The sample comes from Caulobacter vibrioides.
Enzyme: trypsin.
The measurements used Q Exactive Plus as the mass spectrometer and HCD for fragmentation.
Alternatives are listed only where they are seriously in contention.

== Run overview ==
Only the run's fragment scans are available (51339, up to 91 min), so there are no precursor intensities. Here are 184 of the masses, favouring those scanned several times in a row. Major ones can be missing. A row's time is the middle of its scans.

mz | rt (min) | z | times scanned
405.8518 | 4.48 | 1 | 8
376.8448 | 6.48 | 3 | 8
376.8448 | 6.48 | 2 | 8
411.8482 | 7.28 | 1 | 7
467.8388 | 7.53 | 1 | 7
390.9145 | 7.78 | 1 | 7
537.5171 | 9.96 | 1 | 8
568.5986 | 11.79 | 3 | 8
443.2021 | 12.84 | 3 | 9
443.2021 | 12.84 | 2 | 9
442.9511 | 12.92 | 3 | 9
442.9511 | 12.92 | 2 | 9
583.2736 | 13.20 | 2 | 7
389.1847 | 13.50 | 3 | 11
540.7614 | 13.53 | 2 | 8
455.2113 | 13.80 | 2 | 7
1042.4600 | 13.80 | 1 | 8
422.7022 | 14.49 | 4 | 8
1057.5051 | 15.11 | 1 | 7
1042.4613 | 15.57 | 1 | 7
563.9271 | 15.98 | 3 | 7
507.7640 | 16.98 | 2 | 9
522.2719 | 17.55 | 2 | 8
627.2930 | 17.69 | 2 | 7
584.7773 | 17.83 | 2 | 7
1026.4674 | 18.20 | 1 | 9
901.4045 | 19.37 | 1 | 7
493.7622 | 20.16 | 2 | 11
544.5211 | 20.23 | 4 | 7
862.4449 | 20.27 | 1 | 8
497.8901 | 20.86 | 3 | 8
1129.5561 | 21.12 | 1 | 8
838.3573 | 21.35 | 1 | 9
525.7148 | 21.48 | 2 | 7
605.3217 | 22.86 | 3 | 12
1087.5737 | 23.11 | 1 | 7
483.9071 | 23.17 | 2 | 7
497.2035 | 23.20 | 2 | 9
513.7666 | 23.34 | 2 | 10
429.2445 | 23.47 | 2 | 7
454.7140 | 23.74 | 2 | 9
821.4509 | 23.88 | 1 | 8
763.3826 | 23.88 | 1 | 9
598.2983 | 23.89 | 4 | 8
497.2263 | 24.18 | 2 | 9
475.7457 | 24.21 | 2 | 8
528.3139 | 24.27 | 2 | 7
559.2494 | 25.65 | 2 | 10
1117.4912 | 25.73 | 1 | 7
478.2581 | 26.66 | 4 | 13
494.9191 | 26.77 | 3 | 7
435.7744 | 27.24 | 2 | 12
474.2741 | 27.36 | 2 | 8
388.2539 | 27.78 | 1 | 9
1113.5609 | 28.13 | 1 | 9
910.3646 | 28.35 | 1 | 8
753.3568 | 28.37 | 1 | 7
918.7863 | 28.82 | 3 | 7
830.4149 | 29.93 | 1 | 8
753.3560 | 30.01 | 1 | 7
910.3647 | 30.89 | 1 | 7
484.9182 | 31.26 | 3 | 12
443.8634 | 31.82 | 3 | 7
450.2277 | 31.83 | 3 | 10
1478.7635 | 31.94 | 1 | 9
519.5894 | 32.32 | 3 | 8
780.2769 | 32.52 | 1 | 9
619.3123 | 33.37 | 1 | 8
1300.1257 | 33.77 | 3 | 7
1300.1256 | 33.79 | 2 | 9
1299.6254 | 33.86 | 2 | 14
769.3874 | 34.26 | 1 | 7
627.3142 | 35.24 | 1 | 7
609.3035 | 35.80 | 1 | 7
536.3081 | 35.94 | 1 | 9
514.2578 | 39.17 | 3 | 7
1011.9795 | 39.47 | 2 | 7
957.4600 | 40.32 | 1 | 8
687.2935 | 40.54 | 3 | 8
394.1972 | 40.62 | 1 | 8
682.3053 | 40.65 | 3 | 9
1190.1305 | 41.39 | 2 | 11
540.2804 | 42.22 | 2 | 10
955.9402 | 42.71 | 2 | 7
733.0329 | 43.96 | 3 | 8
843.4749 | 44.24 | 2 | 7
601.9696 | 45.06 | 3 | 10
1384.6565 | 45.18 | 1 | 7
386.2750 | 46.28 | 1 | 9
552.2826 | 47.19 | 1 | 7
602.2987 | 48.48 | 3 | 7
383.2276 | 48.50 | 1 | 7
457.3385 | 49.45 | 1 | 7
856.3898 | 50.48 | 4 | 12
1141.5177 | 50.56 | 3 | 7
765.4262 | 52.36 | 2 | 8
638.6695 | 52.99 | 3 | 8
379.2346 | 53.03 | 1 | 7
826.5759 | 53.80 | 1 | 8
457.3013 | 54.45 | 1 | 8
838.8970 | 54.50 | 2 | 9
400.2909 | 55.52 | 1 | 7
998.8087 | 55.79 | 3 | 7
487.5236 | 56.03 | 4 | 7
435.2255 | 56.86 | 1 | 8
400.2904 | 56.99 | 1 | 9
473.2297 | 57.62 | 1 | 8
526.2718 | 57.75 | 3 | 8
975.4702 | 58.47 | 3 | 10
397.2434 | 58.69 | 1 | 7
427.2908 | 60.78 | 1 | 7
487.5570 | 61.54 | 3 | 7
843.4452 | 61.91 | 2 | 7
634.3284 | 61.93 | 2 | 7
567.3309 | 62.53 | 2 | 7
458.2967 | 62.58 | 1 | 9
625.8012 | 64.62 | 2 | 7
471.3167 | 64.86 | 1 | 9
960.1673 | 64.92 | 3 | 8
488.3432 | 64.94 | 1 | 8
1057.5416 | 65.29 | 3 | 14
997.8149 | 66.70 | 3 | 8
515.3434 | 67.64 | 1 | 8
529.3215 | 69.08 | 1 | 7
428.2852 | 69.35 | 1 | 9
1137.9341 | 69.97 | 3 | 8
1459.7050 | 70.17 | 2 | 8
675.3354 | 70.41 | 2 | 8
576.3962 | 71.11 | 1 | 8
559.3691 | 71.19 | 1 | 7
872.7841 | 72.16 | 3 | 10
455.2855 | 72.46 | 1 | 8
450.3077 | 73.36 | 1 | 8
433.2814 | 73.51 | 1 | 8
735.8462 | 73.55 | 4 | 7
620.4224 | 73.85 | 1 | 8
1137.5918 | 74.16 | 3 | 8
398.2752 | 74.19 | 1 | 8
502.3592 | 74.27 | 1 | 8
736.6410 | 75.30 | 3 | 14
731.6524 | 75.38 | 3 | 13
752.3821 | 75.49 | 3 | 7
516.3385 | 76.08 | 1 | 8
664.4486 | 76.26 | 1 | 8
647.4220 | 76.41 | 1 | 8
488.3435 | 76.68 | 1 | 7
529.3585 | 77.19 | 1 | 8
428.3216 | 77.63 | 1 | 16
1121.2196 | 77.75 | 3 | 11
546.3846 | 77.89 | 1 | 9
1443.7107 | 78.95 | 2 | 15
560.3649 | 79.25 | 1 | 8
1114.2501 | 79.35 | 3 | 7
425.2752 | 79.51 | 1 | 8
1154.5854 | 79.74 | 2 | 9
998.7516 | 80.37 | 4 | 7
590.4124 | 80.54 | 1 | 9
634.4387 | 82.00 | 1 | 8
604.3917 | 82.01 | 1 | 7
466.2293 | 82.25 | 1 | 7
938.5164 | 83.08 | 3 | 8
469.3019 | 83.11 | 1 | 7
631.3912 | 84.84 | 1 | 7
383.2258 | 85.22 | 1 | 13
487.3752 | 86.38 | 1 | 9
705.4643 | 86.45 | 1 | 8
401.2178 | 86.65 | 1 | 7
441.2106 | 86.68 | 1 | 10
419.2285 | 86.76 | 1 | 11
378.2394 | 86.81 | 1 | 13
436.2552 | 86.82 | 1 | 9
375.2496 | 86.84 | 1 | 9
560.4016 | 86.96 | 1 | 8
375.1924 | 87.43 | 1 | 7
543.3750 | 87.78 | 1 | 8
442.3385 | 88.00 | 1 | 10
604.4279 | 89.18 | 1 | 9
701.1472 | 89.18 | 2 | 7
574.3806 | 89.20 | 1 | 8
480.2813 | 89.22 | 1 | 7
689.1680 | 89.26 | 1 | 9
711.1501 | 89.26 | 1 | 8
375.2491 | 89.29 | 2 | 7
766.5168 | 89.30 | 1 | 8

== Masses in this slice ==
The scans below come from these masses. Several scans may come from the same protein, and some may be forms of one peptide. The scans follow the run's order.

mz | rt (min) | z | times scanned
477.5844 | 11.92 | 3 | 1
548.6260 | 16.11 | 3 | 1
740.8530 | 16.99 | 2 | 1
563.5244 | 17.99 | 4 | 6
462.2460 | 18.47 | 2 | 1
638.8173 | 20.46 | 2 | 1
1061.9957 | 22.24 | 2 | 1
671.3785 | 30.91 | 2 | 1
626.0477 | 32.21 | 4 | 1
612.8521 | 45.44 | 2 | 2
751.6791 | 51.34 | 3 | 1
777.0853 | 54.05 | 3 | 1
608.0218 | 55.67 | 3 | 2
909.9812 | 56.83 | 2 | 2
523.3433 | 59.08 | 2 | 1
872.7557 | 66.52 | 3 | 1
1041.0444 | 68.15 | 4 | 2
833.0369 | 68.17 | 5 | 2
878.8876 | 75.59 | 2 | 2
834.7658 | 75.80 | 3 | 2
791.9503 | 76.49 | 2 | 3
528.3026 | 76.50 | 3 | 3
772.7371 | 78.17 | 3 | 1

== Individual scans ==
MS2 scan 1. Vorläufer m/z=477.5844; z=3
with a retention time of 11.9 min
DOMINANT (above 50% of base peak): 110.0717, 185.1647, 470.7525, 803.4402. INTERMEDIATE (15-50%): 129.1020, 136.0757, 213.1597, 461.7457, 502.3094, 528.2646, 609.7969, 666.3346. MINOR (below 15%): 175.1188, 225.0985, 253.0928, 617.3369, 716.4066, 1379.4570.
Explained peaks: 175.12 (y1), 502.31 (y4), 617.34 (y5), 716.41 (y6), 803.44 (y7), 470.75 (y8++), 528.26 (y9++), 609.80 (y10++), 666.33 (y11++), 213.16 (b2), 461.75 (y8-H2O++), 185.16 (a2), 225.10 (int(HS)), 253.09 (int(DH)), 110.07 (Imm-H), 136.08 (Imm-Y)
Best hit: VLYDHSVDKQAR
Certainty: 0.99

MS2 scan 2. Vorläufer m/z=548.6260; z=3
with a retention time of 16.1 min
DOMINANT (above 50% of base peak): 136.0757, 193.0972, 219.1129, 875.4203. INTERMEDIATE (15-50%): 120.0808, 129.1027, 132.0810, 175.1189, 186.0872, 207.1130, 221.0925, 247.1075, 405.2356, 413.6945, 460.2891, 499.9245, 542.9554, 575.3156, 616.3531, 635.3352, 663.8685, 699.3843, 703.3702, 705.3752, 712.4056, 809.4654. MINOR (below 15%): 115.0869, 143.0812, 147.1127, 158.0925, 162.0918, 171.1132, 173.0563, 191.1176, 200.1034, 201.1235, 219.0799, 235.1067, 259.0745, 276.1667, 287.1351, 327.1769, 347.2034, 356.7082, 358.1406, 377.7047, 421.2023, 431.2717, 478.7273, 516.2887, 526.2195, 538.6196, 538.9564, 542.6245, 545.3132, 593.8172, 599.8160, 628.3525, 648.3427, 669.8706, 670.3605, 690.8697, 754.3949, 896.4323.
Explained peaks: -
Best hit: unidentified

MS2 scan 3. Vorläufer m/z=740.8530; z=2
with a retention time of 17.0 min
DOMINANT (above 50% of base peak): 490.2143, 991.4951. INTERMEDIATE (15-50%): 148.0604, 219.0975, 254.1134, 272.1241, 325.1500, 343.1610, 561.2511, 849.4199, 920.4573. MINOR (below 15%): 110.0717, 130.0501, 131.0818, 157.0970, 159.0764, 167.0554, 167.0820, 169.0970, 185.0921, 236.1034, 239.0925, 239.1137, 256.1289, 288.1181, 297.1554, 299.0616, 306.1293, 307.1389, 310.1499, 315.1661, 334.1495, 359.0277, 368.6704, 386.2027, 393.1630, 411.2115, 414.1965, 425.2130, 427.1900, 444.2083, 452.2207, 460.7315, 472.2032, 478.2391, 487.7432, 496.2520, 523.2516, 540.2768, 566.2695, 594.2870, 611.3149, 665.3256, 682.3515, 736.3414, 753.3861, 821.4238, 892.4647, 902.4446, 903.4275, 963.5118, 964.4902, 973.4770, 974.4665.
Explained peaks: 991.50 (y8), 496.25 (y8++), 490.21 (b4), 973.48 (y8-H2O), 974.47 (y8-NH3), 487.74 (y8-NH3++), 472.20 (b4-H2O)
Best hit: RAM[Oxidation]DYDPAVRDR
Certainty: 0.45

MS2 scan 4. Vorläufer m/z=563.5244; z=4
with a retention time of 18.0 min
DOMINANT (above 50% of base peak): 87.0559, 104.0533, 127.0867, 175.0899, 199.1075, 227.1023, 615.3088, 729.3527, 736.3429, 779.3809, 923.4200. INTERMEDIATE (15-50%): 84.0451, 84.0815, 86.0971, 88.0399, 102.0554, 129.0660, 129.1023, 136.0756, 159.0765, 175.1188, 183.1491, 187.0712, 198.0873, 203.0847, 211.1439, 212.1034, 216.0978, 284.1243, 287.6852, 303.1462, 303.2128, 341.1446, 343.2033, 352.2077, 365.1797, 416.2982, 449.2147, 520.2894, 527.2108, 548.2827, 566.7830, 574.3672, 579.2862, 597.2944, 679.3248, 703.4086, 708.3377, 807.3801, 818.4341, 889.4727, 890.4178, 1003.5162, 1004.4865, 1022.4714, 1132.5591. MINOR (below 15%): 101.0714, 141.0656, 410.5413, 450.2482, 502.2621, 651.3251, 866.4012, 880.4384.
Explained peaks: 303.21 (y2), 416.30 (y3), 574.37 (y5), 287.69 (y5++), 703.41 (y6), 352.21 (y6++), 818.43 (y7), 889.47 (y8), 1003.52 (y9), 502.26 (y9++), 1132.56 (y10), 566.78 (y10++), 615.31 (y11++), 410.54 (y11+++), 449.21 (b3), 548.28 (b4), 679.32 (b5), 736.34 (b6), 807.38 (b7), 1022.47 (b9), 129.10 (y1-H2O), 343.20 (y6-H2O++), 303.15 (b2-NH3), 890.42 (b8-H2O), 520.29 (a4), 651.33 (a5), 779.38 (a7), 101.07 (int(GA-CO)), 129.07 (int(GA)), 141.07 (int(GT-H2O)), 159.08 (int(GT)), 187.07 (int(AD)), 198.09 (int(TN-H2O)), 199.11 (int(PE-CO)), 212.10 (int(NP)), 216.10 (int(TN)), 227.10 (int(PE)), 341.14 (int(NPE)), 527.21 (int(PENAD)), 84.05 (Imm-E-H2O), 84.08 (Imm-K-NH3), 86.10 (Imm-L/I), 87.06 (Imm-N), 88.04 (Imm-D), 102.06 (Imm-E), 104.05 (Imm-M), 136.08 (Imm-Y)
Best hit: YREVMGATNPENADEGTIRK
Certainty: 0.99
Further peaks fit a co-eluting peptide: AMGSAEEFQR, charge 2, m/z 563.25; its peaks: 175.12 (y1), 203.08 (b2), 450.25 (y3), 579.29 (y4), 866.40 (y7), 923.42 (y8)

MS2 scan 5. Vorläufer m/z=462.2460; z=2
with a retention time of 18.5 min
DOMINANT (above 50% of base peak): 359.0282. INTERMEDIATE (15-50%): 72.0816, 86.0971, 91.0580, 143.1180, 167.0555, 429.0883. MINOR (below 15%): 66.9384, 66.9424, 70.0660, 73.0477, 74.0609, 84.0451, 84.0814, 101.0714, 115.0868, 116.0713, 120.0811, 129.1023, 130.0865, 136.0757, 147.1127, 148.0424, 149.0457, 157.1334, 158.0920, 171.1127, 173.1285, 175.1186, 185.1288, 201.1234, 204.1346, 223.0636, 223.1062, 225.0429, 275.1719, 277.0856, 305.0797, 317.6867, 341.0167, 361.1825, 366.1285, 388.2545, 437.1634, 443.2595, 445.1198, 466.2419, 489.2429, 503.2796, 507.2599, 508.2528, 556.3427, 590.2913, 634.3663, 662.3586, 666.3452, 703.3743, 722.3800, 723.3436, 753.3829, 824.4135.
Explained peaks: 147.11 (y1), 204.13 (y2), 275.17 (y3), 388.25 (y4), 503.28 (y5), 666.35 (y6), 753.38 (y7), 824.41 (y8), 171.11 (b2), 129.10 (y1-H2O), 130.09 (y1-NH3), 143.12 (a2), 366.13 (int(SYD)), 437.16 (int(ASYD)), 72.08 (Imm-V), 84.08 (Imm-K-NH3), 86.10 (Imm-L/I), 136.08 (Imm-Y)
Best hit: VASYDIAGK
Certainty: 0.99

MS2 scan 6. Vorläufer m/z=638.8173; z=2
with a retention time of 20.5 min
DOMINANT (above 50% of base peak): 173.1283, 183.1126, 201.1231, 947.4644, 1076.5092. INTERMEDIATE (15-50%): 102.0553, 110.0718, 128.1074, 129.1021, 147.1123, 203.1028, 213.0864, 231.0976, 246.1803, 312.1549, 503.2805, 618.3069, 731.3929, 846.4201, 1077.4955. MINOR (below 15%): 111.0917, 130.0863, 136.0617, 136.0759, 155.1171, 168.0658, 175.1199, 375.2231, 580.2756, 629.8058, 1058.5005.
Explained peaks: 147.11 (y1), 246.18 (y2), 375.22 (y3), 503.28 (y5), 618.31 (y6), 731.39 (y7), 846.42 (y8), 947.46 (y9), 1076.51 (y10), 201.12 (b2), 129.10 (y1-H2O), 130.09 (y1-NH3), 1058.50 (y10-H2O), 580.28 (y11-H2O++), 183.11 (b2-H2O), 312.15 (b3-H2O), 173.13 (a2), 629.81 (p-H2O++), 203.10 (int(TE-CO)), 213.09 (int(TE-H2O)), 231.10 (int(TE)), 102.06 (Imm-E)
Best hit: VTETDLDGAEVK
Certainty: 0.99

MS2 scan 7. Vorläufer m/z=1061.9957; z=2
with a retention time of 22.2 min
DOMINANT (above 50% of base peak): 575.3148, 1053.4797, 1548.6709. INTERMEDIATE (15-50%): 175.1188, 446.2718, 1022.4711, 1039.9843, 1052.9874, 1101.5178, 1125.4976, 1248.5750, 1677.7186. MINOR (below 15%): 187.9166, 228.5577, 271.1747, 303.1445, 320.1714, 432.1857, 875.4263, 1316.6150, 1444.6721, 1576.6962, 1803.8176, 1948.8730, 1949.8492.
Compared with scan 4, the neutral mass is about 128.09 Da lighter. The peaks in common include that scan's b9. Moved by the same mass: scan 4's y2 to 175.12 (y1 here), y5 to 446.27 (y4 here), y6 to 575.31 (y5 here), y9 to 875.43 (y8 here).
Explained peaks: 175.12 (y1), 446.27 (y4), 575.31 (y5), 875.43 (y8), 1101.52 (y10), 1316.62 (y12), 1444.67 (y14), 1803.82 (y17), 320.17 (b2), 1022.47 (b9), 1248.58 (b11), 1548.67 (b14), 1677.72 (b15), 1948.87 (b18), 271.17 (y2-NH3), 303.14 (b2-NH3), 432.19 (b3-NH3), 1052.99 (p-H2O++), 1053.48 (p-NH3++)
Best hit: YREVMGATNPENADEGTIR
Certainty: 0.90

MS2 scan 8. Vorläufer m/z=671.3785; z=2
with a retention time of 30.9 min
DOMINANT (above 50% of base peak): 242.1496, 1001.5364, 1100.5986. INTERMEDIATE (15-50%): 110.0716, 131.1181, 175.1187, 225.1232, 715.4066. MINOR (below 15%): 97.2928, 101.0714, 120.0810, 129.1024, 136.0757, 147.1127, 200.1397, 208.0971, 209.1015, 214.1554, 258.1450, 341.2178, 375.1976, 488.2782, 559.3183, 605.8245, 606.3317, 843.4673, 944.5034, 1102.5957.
Explained peaks: 175.12 (y1), 375.20 (y3), 488.28 (y4), 559.32 (y5), 715.41 (y7), 843.47 (y8), 944.50 (y9), 1001.54 (y10), 1100.60 (y11), 242.15 (b2), 341.22 (b3), 605.82 (y12-H2O++), 225.12 (b2-NH3), 214.16 (a2), 258.15 (int(VGT)), 101.07 (Imm-Q), 606.33 (y12-H2O++ M+1)
Best hit: LQVGTQGVAIAER
Certainty: 0.99

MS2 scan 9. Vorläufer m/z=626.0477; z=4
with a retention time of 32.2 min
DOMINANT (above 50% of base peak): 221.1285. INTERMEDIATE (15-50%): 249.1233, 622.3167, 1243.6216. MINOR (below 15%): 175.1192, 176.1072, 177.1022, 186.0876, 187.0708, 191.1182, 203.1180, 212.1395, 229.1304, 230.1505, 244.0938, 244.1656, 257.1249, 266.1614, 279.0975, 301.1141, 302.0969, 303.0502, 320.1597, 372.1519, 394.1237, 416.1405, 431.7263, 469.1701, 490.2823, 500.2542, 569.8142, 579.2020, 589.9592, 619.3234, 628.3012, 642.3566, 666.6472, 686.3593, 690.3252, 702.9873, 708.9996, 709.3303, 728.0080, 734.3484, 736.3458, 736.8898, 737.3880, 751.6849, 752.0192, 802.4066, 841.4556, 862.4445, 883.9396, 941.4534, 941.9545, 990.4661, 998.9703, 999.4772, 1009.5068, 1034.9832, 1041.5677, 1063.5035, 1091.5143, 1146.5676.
Explained peaks: 175.12 (y1), 490.28 (y4), 619.32 (y5), 734.35 (y6), 862.44 (y7), 431.73 (y7++), 500.25 (y8++), 1146.57 (y9), 1243.62 (y10), 622.32 (y10++), 686.36 (y11++), 736.89 (y12++), 802.41 (y13++), 883.94 (y14++), 941.45 (y15++), 998.97 (y16++), 709.00 (y18+++), 1091.51 (y19++), 728.01 (y19+++), 751.68 (y20+++), 249.12 (b2), 320.16 (b3), 229.13 (y2-NH3), 221.13 (a2), 186.09 (int(AGG)), 187.07 (int(AD)), 212.14 (int(TK-H2O)), 230.15 (int(TK)), 244.09 (int(GAD)), 257.12 (int(AGGA)), 266.16 (int(HK)), 279.10 (int(DY)), 301.11 (int(GGAD)), 302.10 (int(ADD)), 394.12 (int(DDY)), 737.39 (y12++ M+1), 752.02 (y20+++ M+1), 941.95 (y15++ M+1), 999.48 (y16++ M+1)
Best hit: TFAGGADDYMTKPFHKDEMIAR
Certainty: 0.99

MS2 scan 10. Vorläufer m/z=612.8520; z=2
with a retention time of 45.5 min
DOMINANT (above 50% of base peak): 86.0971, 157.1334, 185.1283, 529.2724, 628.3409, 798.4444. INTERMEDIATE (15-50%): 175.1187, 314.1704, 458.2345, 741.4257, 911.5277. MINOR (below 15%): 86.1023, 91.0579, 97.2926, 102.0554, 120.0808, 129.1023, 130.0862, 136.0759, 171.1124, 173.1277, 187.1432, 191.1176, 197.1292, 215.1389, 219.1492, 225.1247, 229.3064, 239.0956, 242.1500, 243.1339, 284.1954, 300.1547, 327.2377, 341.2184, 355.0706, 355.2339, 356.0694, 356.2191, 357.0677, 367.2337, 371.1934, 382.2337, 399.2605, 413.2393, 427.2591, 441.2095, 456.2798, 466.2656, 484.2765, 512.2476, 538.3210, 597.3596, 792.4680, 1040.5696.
Explained peaks: 175.12 (y1), 458.23 (y4), 529.27 (y5), 628.34 (y6), 741.43 (y7), 798.44 (y8), 911.53 (y9), 1040.57 (y10), 185.13 (b2), 314.17 (b3), 427.26 (b4), 484.28 (b5), 597.36 (b6), 441.21 (y4-NH3), 512.25 (y5-NH3), 466.27 (b5-H2O), 157.13 (a2), 399.26 (a4), 456.28 (a5), 171.11 (int(LG)), 215.14 (int(LE-CO)), 225.12 (int(LE-H2O)), 243.13 (int(LE)), 284.20 (int(LGL)), 300.15 (int(ELG)), 341.22 (int(GLVA)), 356.22 (int(LEL)), 413.24 (int(LELG)), 86.10 (Imm-L/I), 102.06 (Imm-E)
Best hit: ALELGLVAPGER
Certainty: 0.99

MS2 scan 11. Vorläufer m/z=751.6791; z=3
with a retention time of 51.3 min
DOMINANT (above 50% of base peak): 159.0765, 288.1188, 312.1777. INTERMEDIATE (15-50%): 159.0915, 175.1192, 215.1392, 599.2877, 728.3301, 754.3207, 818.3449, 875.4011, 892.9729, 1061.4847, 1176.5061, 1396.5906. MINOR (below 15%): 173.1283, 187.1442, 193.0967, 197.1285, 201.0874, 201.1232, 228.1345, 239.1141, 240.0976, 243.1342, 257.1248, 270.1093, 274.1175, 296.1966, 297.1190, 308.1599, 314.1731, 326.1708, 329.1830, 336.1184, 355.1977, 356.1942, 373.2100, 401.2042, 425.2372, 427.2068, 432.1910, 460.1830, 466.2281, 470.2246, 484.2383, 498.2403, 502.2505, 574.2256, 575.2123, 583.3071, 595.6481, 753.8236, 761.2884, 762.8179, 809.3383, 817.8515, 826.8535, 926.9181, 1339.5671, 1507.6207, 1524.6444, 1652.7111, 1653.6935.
Explained peaks: 175.12 (y1), 312.18 (y2), 427.21 (y3), 498.24 (y4), 599.29 (y5), 728.33 (y6), 875.40 (y7), 1061.48 (y8), 1176.51 (y9), 1339.57 (y10), 1396.59 (y11), 1524.64 (y12), 762.82 (y12++), 1652.71 (y13), 826.85 (y13++), 926.92 (y15++), 159.08 (b2), 288.12 (b3), 401.20 (b4), 502.25 (b5), 1507.62 (y12-NH3), 753.82 (y12-H2O++), 754.32 (y12-NH3++), 817.85 (y13-H2O++), 818.34 (y13-NH3++), 270.11 (b3-H2O), 484.24 (b5-H2O), 583.31 (b6-H2O), 373.21 (a4), 173.13 (int(TV-CO)), 187.14 (int(LT-CO)), 197.13 (int(LT-H2O)), 201.09 (int(AE)), 201.12 (int(TV)), 215.14 (int(LT)), 228.13 (int(VQ)), 243.13 (int(EL)), 257.12 (int(QQ)), 314.17 (int(AEL)), 329.18 (int(TVQ)), 336.12 (int(GYD)), 356.19 (int(VQQ)), 159.09 (Imm-W)
Best hit: SAELTVQQGYDWFETADHR
Certainty: 0.99

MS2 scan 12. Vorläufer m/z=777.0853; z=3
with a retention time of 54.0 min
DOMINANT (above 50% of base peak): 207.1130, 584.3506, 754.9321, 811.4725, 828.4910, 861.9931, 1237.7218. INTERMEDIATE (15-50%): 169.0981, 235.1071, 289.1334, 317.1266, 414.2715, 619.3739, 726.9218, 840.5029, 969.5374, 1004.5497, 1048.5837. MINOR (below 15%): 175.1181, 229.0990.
Explained peaks: 175.12 (y1), 584.35 (y6), 840.50 (y9), 969.54 (y10), 754.93 (y16++), 811.47 (y17++), 861.99 (y18++), 1004.55 (y21++), 235.11 (b2), 207.11 (a2), 229.10 (int(PM))
Best hit: AYSGPMTLGLQGALEAGKPLAAGR
Certainty: 0.90

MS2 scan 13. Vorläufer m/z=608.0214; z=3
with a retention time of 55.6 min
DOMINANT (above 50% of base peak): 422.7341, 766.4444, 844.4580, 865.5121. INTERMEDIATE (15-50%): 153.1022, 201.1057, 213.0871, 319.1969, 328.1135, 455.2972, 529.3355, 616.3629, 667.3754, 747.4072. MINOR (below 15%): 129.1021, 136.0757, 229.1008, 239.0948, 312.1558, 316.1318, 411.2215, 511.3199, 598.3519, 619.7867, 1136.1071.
Explained peaks: 319.20 (y3), 529.34 (y5), 616.36 (y6), 747.41 (y7), 844.46 (y8), 422.73 (y8++), 455.30 (b5), 667.38 (b7), 766.44 (b8), 865.51 (b9), 129.10 (y1-H2O), 511.32 (y5-H2O), 598.35 (y6-H2O), 201.11 (int(PM-CO)), 213.09 (int(PD)), 229.10 (int(PM)), 312.16 (int(VPD)), 316.13 (int(PMS)), 411.22 (int(VPDV))
Best hit: KGVAVPDVVIPMSPLTAK
Certainty: 0.99

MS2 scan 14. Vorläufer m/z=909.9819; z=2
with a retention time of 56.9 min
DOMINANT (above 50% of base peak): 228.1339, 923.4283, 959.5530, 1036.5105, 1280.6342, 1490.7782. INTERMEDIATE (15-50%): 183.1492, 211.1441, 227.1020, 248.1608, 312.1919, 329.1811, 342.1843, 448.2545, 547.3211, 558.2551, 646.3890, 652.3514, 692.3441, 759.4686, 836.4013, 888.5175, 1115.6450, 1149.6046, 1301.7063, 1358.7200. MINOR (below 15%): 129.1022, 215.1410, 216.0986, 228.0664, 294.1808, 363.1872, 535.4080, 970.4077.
Explained peaks: 248.16 (y2), 363.19 (y3), 692.34 (y6), 836.40 (y8), 923.43 (y9), 1036.51 (y10), 1149.60 (y11), 1280.63 (y12), 1490.78 (y14), 228.13 (b2), 329.18 (b3), 129.10 (y1-H2O), 652.35 (b6-H2O), 183.15 (int(PI-CO)), 211.14 (int(PI)), 216.10 (int(NT)), 294.18 (int(TPI-H2O)), 312.19 (int(TPI)), 342.18 (int(PIM))
Best hit: INTPIMILSGSSEIDTK
Certainty: 0.99

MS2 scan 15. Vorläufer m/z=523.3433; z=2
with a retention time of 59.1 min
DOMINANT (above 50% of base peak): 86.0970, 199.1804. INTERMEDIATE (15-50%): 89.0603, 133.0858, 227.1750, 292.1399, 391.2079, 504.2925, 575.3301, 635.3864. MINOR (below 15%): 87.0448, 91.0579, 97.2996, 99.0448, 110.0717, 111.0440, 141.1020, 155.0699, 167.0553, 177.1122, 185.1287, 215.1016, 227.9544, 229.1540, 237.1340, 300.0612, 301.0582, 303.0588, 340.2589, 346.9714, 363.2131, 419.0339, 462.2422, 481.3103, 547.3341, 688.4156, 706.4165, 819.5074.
Explained peaks: 635.39 (y5), 706.42 (y6), 819.51 (y7), 227.18 (b2), 340.26 (b3), 199.18 (a2), 185.13 (int(LA)), 86.10 (Imm-L/I)
Best hit: ILLAYLALR
Certainty: 0.90

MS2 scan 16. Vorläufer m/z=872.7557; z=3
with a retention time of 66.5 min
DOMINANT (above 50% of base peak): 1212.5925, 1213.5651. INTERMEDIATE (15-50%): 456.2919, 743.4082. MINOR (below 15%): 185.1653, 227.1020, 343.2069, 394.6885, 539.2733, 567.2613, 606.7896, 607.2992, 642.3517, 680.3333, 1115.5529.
Explained peaks: 343.21 (y3), 456.29 (y4), 642.35 (y6), 743.41 (y7), 1115.55 (y10), 1212.59 (y11), 606.79 (y11++), 185.17 (a2), 227.10 (int(PE))
Best hit: LVSMMPEGPWLYPEDQTADLPAR
Certainty: 0.90

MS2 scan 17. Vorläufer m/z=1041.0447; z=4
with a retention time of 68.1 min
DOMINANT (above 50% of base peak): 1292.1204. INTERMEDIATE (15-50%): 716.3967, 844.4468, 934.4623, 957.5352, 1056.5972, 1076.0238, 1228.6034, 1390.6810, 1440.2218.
Explained peaks: 716.40 (y7), 844.45 (y8), 957.54 (y9), 1056.60 (y10), 1076.02 (b18++), 1292.12 (b22++)
Best hit: KFYEVHAERPFYGELVGQMTAEPVVVQVLQGDNAVLK
Certainty: 0.60

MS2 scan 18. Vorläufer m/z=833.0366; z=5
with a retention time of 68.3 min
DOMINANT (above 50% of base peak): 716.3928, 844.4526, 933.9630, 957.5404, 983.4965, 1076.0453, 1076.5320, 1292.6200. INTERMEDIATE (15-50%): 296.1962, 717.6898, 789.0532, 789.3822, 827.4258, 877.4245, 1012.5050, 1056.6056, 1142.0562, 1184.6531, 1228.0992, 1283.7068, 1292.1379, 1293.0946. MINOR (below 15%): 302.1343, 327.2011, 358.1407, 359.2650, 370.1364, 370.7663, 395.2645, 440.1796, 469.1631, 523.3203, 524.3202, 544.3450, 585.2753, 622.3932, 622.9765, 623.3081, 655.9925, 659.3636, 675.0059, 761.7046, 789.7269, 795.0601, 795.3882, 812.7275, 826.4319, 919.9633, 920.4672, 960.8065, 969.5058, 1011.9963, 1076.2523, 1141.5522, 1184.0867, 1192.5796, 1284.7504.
Explained peaks: 359.27 (y3), 544.35 (y5), 659.36 (y6), 716.39 (y7), 844.45 (y8), 957.54 (y9), 1056.61 (y10), 1184.65 (y11), 1283.71 (y12), 877.42 (b14++), 585.28 (b14+++), 933.96 (b15++), 622.98 (b15+++), 983.50 (b16++), 655.99 (b16+++), 1012.00 (b17++), 675.01 (b17+++), 1076.05 (b18++), 717.69 (b18+++), 1141.55 (b19++), 795.06 (b20+++), 1292.14 (b22++), 826.43 (y8-H2O), 827.43 (y8-NH3), 296.20 (int(PVV)), 302.13 (int(TAE)), 327.20 (int(VVQ)), 395.26 (int(PVVV)), 440.18 (int(FYE)), 523.32 (int(PVVVQ)), 622.39 (int(PVVVQV)), 623.31 (b15+++ M+1), 795.39 (b20+++ M+1), 1012.51 (b17++ M+1), 1142.06 (b19++ M+1)
Best hit: KFYEVHAERPFYGELVGQMTAEPVVVQVLQGDNAVLK
Certainty: 0.90

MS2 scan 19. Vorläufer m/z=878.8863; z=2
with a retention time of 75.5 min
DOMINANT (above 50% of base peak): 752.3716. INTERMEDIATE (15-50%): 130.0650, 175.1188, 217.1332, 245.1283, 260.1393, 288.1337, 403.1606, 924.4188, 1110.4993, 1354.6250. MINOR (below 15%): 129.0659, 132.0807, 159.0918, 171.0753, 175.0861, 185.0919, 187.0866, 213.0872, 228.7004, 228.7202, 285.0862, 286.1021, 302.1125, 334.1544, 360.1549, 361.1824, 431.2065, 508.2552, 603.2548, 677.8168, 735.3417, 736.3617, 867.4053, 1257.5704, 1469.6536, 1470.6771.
Explained peaks: 175.12 (y1), 361.18 (y3), 508.26 (y4), 752.37 (y6), 867.41 (y7), 924.42 (y8), 1110.50 (y9), 1257.57 (y10), 1354.63 (y11), 677.82 (y11++), 1469.65 (y12), 288.13 (b2), 403.16 (b3), 260.14 (a2), 185.09 (int(DP-CO)), 213.09 (int(DP)), 217.13 (int(PF-CO)), 245.13 (int(PF)), 302.11 (int(WD)), 334.15 (int(FW)), 360.15 (int(DPF)), 431.21 (int(PFW)), 603.25 (int(PFWGD)), 159.09 (Imm-W)
Best hit: TWDPFWGDPFFADR
Certainty: 0.90

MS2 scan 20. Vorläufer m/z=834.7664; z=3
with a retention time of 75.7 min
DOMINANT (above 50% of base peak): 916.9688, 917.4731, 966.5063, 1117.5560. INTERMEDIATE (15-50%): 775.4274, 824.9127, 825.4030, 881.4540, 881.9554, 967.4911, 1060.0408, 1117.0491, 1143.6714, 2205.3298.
Explained peaks: 775.43 (y6), 824.91 (y14++), 881.45 (y15++), 916.97 (y16++), 966.51 (y17++), 917.47 (y16++ M+1)
Best hit: LGVDWVALSFVQAPEDMAELRR
Certainty: 0.90

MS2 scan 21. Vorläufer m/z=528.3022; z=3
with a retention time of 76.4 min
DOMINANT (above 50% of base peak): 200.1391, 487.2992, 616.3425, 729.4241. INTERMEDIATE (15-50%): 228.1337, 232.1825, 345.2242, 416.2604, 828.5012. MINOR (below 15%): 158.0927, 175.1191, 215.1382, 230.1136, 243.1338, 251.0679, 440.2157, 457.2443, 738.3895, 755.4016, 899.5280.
Explained peaks: 175.12 (y1), 345.22 (y3), 416.26 (y4), 487.30 (y5), 616.34 (y6), 729.42 (y7), 828.50 (y8), 899.53 (y9), 228.13 (b2), 457.24 (b5), 755.40 (b8), 158.09 (y1-NH3), 440.22 (b5-NH3), 200.14 (a2), 215.14 (int(LT)), 230.11 (int(TGA)), 243.13 (int(IE))
Best hit: NLTGAINAVIEAAGLR
Certainty: 0.99

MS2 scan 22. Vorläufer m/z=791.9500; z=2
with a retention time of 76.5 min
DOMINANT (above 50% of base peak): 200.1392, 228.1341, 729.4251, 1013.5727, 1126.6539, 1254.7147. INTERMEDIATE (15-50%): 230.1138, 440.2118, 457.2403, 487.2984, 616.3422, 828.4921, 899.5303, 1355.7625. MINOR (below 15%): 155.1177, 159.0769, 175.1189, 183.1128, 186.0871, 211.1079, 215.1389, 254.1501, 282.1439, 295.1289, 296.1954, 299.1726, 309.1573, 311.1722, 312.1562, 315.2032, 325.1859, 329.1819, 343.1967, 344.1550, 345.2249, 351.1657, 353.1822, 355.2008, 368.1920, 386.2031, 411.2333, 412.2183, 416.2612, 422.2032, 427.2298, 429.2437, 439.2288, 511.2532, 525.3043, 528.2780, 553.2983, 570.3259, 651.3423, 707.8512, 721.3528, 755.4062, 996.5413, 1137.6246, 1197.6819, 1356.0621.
Same neutral mass as scan 21, at another charge and at about the same time. Recurring here: scan 21's y1, y3, y4, y5, y6, y7, y8 and y9.
Explained peaks: 175.12 (y1), 345.22 (y3), 416.26 (y4), 487.30 (y5), 616.34 (y6), 729.43 (y7), 828.49 (y8), 899.53 (y9), 1013.57 (y10), 1126.65 (y11), 1254.71 (y13), 1355.76 (y14), 228.13 (b2), 329.18 (b3), 386.20 (b4), 457.24 (b5), 570.33 (b6), 755.41 (b8), 996.54 (y10-NH3), 211.11 (b2-NH3), 311.17 (b3-H2O), 312.16 (b3-NH3), 368.19 (b4-H2O), 439.23 (b5-H2O), 440.21 (b5-NH3), 553.30 (b6-NH3), 200.14 (a2), 429.24 (a5), 159.08 (int(TG)), 186.09 (int(NA)), 215.14 (int(LT)), 230.11 (int(TGA)), 299.17 (int(AIN)), 343.20 (int(LTGA))
Best hit: NLTGAINAVIEAAGLR
Certainty: 0.99

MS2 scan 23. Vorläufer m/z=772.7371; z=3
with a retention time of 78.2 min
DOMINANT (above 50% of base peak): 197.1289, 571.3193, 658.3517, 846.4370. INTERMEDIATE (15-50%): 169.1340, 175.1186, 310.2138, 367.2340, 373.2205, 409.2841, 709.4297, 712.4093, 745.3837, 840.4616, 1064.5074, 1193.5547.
Explained peaks: 175.12 (y1), 373.22 (y3), 571.32 (y5), 658.35 (y6), 745.38 (y7), 846.44 (y8), 1064.51 (y10), 1193.55 (y11), 367.23 (b4), 169.13 (int(PV-CO)), 197.13 (int(PV)), 310.21 (int(IPV)), 409.28 (int(PVIV))
Best hit: GIPVIVATQMLESMTSSPTPTR
Certainty: 0.90

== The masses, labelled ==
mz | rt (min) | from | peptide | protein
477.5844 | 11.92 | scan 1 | VLYDHSVDKQAR | pbpX
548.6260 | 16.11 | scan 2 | unknown | -
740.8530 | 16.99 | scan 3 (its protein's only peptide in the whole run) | RAM[Oxidation]DYDPAVRDR (only a guess) | AtzE family amidohydrolase (A0A0H3CAH9), if the peptide is right (rests on one peptide)
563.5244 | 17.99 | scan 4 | YREVMGATNPENADEGTIRK | ndk
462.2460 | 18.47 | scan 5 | VASYDIAGK | pbpX
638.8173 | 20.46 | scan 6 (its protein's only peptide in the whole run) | VTETDLDGAEVK | histidine kinase (A0A0H3CAU7) (rests on one peptide)
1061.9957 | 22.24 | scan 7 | YREVMGATNPENADEGTIR | ndk
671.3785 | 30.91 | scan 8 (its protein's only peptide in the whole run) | LQVGTQGVAIAER | 3-methylmercaptopropionyl-CoA dehydrogenase (A0A0H3CCF5) (rests on one peptide)
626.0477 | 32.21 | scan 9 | TFAGGADDYMTKPFHKDEMIAR | ctrA
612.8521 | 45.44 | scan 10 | ALELGLVAPGER | Pyruvate kinase (A0A0H3C915)
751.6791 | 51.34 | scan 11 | SAELTVQQGYDWFETADHR | DUF4136 domain-containing protein (A0A0H3C597)
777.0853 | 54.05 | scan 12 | AYSGPMTLGLQGALEAGKPLAAGR | celD
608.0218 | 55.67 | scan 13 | KGVAVPDVVIPMSPLTAK | Pyruvate kinase (A0A0H3C915)
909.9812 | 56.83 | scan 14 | INTPIMILSGSSEIDTK | ctrA
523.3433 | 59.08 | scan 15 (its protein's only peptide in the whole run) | ILLAYLALR | Conserved hypothetical membrane protein (A0A0H3C7P5) (rests on one peptide)
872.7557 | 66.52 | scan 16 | LVSMMPEGPWLYPEDQTADLPAR | era
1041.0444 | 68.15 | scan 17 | KFYEVHAERPFYGELVGQMTAEPVVVQVLQGDNAVLK (uncertain) | ndk, if the peptide is right
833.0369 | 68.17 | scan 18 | KFYEVHAERPFYGELVGQMTAEPVVVQVLQGDNAVLK | ndk
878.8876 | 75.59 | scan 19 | TWDPFWGDPFFADR | DUF4136 domain-containing protein (A0A0H3C597)
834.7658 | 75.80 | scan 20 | LGVDWVALSFVQAPEDMAELRR | Pyruvate kinase (A0A0H3C915)
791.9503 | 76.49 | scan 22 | NLTGAINAVIEAAGLR | ndk
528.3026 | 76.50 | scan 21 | NLTGAINAVIEAAGLR | ndk
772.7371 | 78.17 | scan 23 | GIPVIVATQMLESMTSSPTPTR | Pyruvate kinase (A0A0H3C915)

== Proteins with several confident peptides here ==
- Scans 1 and 5: 2 peptides of Multimodular transpeptidase-transglycosylase PbpX (pbpX, A0A0H3C6C5). These scans cover residues 496-507 and 537-545 of its 653 residues.
- Scans 4, 7, 18, 21 and 22: 4 peptides of Nucleoside diphosphate kinase (ndk, B8GW43). These scans cover residues 17-32 and 48-104 of its 139 residues. Scan 17 may belong here too.
- Scans 9 and 14: 2 peptides of Cell cycle transcriptional regulator CtrA (ctrA, B8H358). These scans cover residues 71-87 and 90-111 of its 231 residues.
- Scans 10, 13, 20 and 23: 4 peptides of Pyruvate kinase (CCNA_02130, A0A0H3C915). These scans cover residues 157-174, 185-206, 268-289 and 435-446 of its 476 residues.
- Scans 11 and 19: 2 peptides of DUF4136 domain-containing protein (CCNA_00124, A0A0H3C597). These scans cover residues 73-91 and 133-146 of its 195 residues.